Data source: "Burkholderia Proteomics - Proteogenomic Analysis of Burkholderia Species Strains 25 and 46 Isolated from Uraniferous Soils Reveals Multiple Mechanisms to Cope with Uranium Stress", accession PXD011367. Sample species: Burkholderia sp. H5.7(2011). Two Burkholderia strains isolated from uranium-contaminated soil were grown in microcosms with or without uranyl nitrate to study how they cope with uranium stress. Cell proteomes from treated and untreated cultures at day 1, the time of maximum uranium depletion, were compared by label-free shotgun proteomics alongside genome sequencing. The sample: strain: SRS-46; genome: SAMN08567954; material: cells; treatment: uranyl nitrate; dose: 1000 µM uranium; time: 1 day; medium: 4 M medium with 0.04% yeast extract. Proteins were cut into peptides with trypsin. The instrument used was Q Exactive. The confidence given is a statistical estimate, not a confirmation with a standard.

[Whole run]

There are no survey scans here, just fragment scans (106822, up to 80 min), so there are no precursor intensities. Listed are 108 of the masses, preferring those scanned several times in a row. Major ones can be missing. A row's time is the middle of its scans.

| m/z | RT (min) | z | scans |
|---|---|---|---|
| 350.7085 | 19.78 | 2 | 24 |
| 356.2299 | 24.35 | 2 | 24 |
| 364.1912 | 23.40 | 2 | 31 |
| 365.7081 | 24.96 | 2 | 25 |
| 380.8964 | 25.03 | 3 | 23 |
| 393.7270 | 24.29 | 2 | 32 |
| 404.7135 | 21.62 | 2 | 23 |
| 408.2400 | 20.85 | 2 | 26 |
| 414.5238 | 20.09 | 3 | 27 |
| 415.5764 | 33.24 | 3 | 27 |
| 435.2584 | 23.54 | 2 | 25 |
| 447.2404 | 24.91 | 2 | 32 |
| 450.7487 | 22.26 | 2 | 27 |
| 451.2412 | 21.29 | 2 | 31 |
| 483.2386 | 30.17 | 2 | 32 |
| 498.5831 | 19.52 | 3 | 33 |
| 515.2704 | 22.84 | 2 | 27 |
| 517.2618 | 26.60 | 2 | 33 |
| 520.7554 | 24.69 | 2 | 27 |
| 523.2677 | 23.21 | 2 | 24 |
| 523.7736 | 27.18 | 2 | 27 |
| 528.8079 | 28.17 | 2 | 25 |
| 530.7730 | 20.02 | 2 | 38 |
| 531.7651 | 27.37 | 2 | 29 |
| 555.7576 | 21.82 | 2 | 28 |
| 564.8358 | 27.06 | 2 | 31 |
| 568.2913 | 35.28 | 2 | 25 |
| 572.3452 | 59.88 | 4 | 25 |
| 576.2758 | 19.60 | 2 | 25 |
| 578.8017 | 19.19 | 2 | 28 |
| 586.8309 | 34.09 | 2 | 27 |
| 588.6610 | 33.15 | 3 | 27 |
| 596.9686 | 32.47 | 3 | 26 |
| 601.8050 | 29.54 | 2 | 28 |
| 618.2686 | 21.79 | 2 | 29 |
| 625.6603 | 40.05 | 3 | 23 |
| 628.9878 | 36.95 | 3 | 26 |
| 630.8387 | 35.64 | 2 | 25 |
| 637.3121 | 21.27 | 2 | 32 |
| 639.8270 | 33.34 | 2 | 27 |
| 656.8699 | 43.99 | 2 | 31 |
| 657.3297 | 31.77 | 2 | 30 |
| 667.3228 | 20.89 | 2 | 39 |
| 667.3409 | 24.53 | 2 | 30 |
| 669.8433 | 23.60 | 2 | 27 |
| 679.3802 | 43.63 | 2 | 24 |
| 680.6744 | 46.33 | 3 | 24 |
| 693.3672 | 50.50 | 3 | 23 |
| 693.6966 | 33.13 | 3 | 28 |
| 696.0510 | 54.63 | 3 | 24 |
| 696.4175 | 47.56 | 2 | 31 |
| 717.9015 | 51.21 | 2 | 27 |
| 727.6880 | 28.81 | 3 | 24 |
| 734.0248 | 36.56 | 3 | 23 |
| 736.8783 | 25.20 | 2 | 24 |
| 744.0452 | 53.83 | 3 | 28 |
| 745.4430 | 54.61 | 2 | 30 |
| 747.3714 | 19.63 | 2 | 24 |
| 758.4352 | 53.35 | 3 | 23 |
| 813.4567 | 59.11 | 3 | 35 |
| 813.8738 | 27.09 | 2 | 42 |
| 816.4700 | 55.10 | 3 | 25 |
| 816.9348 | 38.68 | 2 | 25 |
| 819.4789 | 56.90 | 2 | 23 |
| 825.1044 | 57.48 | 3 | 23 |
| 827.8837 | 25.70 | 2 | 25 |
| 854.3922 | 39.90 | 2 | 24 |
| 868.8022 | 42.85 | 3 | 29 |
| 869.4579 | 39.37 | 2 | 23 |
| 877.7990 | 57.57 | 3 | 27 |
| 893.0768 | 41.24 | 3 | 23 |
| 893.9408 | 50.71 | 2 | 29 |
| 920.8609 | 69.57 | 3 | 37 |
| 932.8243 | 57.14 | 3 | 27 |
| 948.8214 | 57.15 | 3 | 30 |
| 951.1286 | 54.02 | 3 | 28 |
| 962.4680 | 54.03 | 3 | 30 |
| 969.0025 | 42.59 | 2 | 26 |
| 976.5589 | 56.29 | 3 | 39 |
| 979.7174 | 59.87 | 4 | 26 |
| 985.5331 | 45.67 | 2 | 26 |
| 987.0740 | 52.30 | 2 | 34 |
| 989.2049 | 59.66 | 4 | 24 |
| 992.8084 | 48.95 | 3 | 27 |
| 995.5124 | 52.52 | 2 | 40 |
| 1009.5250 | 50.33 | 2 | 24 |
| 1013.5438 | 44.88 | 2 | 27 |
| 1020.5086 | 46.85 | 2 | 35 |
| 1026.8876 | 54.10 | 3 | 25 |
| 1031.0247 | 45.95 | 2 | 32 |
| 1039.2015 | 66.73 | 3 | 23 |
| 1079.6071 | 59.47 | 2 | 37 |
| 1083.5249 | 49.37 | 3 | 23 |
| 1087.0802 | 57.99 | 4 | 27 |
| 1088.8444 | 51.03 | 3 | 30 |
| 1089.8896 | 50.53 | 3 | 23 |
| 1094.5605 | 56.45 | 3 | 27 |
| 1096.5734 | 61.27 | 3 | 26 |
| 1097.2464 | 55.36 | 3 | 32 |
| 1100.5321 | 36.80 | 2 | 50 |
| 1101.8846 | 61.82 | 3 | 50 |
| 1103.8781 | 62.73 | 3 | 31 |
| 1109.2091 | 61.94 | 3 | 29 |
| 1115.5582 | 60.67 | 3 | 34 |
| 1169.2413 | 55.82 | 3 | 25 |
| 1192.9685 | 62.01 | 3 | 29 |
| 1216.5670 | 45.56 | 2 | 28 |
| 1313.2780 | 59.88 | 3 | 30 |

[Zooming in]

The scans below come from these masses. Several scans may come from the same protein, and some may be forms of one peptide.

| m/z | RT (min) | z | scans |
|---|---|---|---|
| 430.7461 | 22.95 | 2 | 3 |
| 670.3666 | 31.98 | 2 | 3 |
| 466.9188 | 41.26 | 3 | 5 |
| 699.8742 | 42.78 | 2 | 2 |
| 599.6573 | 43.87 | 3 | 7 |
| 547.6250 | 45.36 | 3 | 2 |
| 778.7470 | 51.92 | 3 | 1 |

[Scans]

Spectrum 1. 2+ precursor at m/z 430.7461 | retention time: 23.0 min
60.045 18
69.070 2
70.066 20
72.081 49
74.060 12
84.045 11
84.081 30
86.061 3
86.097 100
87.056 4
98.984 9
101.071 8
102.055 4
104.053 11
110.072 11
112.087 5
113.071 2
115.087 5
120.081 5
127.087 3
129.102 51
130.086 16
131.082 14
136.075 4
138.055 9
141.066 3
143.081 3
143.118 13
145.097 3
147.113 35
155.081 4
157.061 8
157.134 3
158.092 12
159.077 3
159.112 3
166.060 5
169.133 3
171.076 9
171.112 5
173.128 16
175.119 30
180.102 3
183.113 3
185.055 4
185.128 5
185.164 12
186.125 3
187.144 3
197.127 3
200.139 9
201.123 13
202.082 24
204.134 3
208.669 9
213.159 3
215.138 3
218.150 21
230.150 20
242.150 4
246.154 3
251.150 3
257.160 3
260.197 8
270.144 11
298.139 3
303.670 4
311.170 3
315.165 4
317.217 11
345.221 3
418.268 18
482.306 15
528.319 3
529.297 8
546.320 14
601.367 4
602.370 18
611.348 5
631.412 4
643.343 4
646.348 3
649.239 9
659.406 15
Peptide call: SNIQSIAK
Confidence: secure, 98%
From: Chaperone protein ClpB (clpB, A0A102LMR3, Burkholderia ubonensis)
Marked peaks:
y1: 147.113
y2: 218.150
y4: 418.268
y5: 546.320
y6: 659.406
b2: 202.082
b3: 315.165
b6: 643.343
y1-H2O: 129.102
y1-NH3: 130.086
y2-H2O: 200.139
y2-NH3: 201.123
y5-H2O: 528.319
y5-NH3: 529.297
b2-NH3: 185.055
b3-NH3: 298.139
a1: 60.045
imm. Q-NH3: 84.045
imm. K-NH3: 84.081
imm. L/I: 86.097
imm. N: 87.056
imm. Q: 101.071

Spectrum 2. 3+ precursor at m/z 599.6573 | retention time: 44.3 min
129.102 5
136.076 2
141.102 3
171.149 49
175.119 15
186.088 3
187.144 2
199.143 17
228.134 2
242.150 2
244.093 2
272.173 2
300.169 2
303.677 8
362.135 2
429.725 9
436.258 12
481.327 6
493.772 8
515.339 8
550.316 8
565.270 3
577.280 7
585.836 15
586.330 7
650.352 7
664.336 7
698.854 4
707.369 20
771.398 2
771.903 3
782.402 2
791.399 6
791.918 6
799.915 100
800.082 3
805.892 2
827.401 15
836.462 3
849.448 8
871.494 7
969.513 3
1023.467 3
Peptide call: VVGQNEAIDAVADAIRR
Confidence: secure, 99%
From: Chaperone protein ClpB (clpB, A0A102LMR3, Burkholderia ubonensis)
Marked peaks:
y1: 175.119
y4: 515.339
y8++: 436.258
y9++: 493.772
y10++: 550.316
y11++: 585.836
y12++: 650.352
y13++: 707.369
y14++: 771.398
y15++: 799.915
y16++: 849.448
b2: 199.143
y9-NH3: 969.513
y13-NH3++: 698.854
y15-NH3++: 791.399
a2: 171.149
int(GQ): 186.088
int(AVA): 242.150
int(NE): 244.093
y14++ iso1: 771.903

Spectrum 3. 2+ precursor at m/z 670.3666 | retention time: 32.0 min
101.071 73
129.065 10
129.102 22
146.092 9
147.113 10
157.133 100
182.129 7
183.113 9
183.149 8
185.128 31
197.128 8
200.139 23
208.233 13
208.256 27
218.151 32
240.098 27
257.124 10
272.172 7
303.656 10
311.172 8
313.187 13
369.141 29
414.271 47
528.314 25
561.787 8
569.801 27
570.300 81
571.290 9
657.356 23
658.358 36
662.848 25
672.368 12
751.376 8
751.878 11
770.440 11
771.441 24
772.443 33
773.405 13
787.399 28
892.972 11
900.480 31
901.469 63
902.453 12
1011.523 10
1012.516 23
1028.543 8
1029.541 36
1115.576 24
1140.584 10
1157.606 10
Peptide call: AIQQEIENPVAK
Confidence: secure, 99%
From: Chaperone protein ClpB (clpB, A0A102LMR3, Burkholderia ubonensis)
Marked peaks:
y1: 147.113
y2: 218.151
y4: 414.271
y5: 528.314
y6: 657.356
y7: 770.440
b2: 185.128
b3: 313.187
y1-H2O: 129.102
y2-H2O: 200.139
a2: 157.133
int(NPV): 311.172
imm. Q: 101.071

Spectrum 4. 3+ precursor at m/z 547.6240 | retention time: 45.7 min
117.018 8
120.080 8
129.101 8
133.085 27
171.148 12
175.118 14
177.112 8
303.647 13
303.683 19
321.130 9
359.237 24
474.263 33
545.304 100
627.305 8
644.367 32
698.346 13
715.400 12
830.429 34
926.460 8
Peptide call: VVGQNEAIDAVADAIR
Confidence: secure, 99%
From: Chaperone protein ClpB (clpB, A0A102LMR3, Burkholderia ubonensis)
Marked peaks:
y1: 175.118
y3: 359.237
y4: 474.263
y5: 545.304
y6: 644.367
y7: 715.400
y8: 830.429
b6: 627.305
b7: 698.346
b9: 926.460
a2: 171.148

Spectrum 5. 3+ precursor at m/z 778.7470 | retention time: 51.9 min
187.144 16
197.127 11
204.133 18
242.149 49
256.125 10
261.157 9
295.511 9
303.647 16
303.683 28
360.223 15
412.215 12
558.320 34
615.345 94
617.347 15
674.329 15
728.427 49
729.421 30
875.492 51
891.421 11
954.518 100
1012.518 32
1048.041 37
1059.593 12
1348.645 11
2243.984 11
Peptide call: AGLADPNRPYGSFLFLGPTGVGK
Confidence: probable, 90%
From: Chaperone protein ClpB (clpB, A0A102LMR3, Burkholderia ubonensis)
Marked peaks:
y2: 204.133
y4: 360.223
y6: 558.320
y7: 615.345
y8: 728.427
y9: 875.492
b3: 242.149
int(FL): 261.157
int(PTGVG): 412.215

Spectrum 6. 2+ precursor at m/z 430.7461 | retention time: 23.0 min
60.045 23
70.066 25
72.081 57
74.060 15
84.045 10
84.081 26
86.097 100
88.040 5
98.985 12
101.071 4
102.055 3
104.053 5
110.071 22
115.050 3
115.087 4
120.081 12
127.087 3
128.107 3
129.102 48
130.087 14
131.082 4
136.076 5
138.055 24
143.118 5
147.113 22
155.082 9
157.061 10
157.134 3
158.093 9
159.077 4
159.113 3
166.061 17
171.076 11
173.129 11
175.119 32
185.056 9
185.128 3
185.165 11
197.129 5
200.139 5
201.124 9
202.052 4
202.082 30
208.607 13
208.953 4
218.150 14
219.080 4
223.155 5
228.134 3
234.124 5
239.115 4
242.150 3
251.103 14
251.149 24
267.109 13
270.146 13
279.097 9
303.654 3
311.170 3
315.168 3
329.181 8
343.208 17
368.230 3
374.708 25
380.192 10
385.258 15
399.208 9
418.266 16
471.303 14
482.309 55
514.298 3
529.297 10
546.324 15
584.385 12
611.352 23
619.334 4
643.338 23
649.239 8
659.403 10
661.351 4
Same precursor as scan 1 and at about the same time. The peaks in common include scan 1's b2, b3, b6, y1, y2, y4, y5 and y6.
Peptide call: SNIQSIAK
Confidence: secure, 99%
From: Chaperone protein ClpB (clpB, A0A102LMR3, Burkholderia ubonensis)
Marked peaks:
y1: 147.113
y2: 218.150
y4: 418.266
y5: 546.324
y6: 659.403
b2: 202.082
b3: 315.168
b6: 643.338
y1-H2O: 129.102
y1-NH3: 130.087
y2-H2O: 200.139
y2-NH3: 201.124
y5-NH3: 529.297
b2-NH3: 185.056
a1: 60.045
int(IQS-H2O): 311.170
int(IQS): 329.181
imm. Q-NH3: 84.045
imm. K-NH3: 84.081
imm. L/I: 86.097
imm. Q: 101.071

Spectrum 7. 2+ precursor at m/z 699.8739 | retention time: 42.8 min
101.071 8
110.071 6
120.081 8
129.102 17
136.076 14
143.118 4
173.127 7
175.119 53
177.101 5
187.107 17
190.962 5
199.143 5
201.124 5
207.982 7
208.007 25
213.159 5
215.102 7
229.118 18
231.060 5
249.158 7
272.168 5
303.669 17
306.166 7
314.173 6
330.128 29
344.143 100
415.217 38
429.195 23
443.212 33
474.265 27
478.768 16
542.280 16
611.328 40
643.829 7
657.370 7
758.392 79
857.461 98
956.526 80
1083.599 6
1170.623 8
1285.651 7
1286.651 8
Peptide call: IDDVVVFHALDR
Confidence: secure, 99%
From: Chaperone protein ClpB (clpB, A0A102LMR3, Burkholderia ubonensis)
Marked peaks:
y1: 175.119
y4: 474.265
y5: 611.328
y6: 758.392
y7: 857.461
y8: 956.526
y8++: 478.768
y10: 1170.623
y11: 1285.651
b2: 229.118
b3: 344.143
b4: 443.212
b5: 542.280
a2: 201.124
a4: 415.217
int(DV-CO): 187.107
int(VV): 199.143
int(DV): 215.102
int(DD): 231.060
int(DVV): 314.173
int(DDV): 330.128
int(DDVV): 429.195
imm. H: 110.071
imm. F: 120.081
y11 iso1: 1286.651

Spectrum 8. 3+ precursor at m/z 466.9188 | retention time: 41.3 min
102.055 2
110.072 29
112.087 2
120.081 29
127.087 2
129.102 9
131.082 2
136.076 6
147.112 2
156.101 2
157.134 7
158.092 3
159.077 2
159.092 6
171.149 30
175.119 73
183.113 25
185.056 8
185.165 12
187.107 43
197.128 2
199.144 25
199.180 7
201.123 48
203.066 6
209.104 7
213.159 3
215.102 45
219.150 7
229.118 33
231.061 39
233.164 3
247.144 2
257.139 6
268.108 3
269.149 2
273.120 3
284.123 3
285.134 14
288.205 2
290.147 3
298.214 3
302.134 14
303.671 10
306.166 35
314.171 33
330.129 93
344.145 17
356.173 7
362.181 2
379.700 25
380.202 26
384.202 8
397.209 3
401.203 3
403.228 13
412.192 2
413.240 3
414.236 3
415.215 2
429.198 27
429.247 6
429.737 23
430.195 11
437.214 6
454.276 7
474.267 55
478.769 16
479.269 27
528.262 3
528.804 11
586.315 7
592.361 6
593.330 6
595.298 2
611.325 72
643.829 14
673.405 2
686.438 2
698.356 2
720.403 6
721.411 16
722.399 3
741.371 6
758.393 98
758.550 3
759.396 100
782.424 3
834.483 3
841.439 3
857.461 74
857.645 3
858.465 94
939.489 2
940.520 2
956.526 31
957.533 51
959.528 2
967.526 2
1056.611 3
Same neutral mass as scan 7, at another charge. The peaks in common include that scan's b3, y1, y4, y5, y6, y7, y8 and y8++.
Peptide call: IDDVVVFHALDR
Confidence: secure, 99%
From: Chaperone protein ClpB (clpB, A0A102LMR3, Burkholderia ubonensis)
Marked peaks:
y1: 175.119
y2: 290.147
y3: 403.228
y4: 474.267
y5: 611.325
y5++: 306.166
y6: 758.393
y6++: 379.700
y7: 857.461
y8: 956.526
y8++: 478.769
b2: 229.118
b3: 344.145
y1-NH3: 158.092
y2-NH3: 273.120
y6-NH3: 741.371
a2: 201.123
int(VVV): 298.214
int(DVV): 314.171
int(DDV): 330.129
int(FHA): 356.173
int(VFH): 384.202
int(DVVV): 413.240
int(DDVV): 429.198
int(HALD): 437.214
imm. H: 110.072
imm. R-NH3: 112.087
imm. F: 120.081

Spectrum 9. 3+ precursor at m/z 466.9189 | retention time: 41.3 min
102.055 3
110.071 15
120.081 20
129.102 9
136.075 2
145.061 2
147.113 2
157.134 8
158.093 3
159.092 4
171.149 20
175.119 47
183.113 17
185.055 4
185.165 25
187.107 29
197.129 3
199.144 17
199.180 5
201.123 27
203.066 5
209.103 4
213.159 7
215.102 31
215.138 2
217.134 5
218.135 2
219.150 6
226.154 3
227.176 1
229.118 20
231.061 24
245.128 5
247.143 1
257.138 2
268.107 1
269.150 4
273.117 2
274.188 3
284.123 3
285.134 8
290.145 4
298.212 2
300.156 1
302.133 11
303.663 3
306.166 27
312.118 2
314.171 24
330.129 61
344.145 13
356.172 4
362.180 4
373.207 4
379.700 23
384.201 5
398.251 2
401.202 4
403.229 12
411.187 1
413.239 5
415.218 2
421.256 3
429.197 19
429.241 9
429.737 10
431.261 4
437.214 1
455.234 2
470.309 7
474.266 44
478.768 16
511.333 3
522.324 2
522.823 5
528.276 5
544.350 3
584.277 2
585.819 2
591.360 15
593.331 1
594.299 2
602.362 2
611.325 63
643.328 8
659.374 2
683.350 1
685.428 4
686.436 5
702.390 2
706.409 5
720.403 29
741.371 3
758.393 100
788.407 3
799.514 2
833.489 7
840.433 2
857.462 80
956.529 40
Same precursor as scan 8 and at about the same time. The peaks in common include that scan's y4, y5, y5++, y6, y6++, y7, y8 and y8++.
Peptide call: IDDVVVFHALDR
Confidence: secure, 99%
From: Chaperone protein ClpB (clpB, A0A102LMR3, Burkholderia ubonensis)
Marked peaks:
y1: 175.119
y2: 290.145
y3: 403.229
y4: 474.266
y5: 611.325
y5++: 306.166
y6: 758.393
y6++: 379.700
y7: 857.462
y8: 956.529
y8++: 478.768
y10++: 585.819
y11++: 643.328
b2: 229.118
b3: 344.145
y1-NH3: 158.093
y2-NH3: 273.117
y5-NH3: 594.299
y6-NH3: 741.371
y7-NH3: 840.433
a2: 201.123
int(VV-CO): 171.149
int(DV-CO): 187.107
int(VV): 199.144
int(DD-CO): 203.066
int(HA): 209.103
int(DV): 215.102
int(VF-CO): 219.150
int(DD): 231.061
int(VF): 247.143
int(FH-CO): 257.138
int(FH): 285.134
int(VVV): 298.212
int(ALD): 300.156
int(DVV): 314.171
int(DDV): 330.129
int(FHA): 356.172
int(VFH): 384.201
int(DVVV): 413.239
int(DDVV): 429.197
int(HALD): 437.214
imm. H: 110.071
imm. F: 120.081

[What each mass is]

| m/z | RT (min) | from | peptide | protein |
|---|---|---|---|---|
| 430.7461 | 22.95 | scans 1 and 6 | SNIQSIAK | clpB |
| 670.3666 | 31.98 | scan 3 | AIQQEIENPVAK | clpB |
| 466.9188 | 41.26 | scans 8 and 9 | IDDVVVFHALDR | clpB |
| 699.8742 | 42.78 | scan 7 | IDDVVVFHALDR | clpB |
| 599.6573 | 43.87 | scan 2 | VVGQNEAIDAVADAIRR | clpB |
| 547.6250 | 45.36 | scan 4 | VVGQNEAIDAVADAIR | clpB |
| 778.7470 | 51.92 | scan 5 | AGLADPNRPYGSFLFLGPTGVGK | clpB |

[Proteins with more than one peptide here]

- Scans 1, 2, 3, 4, 5, 6, 7, 8 and 9: 6 peptides of Chaperone protein ClpB (clpB, A0A102LMR3, Burkholderia ubonensis). These scans cover residues 576-592, 595-617, 762-781 and 825-836 of its 865 residues.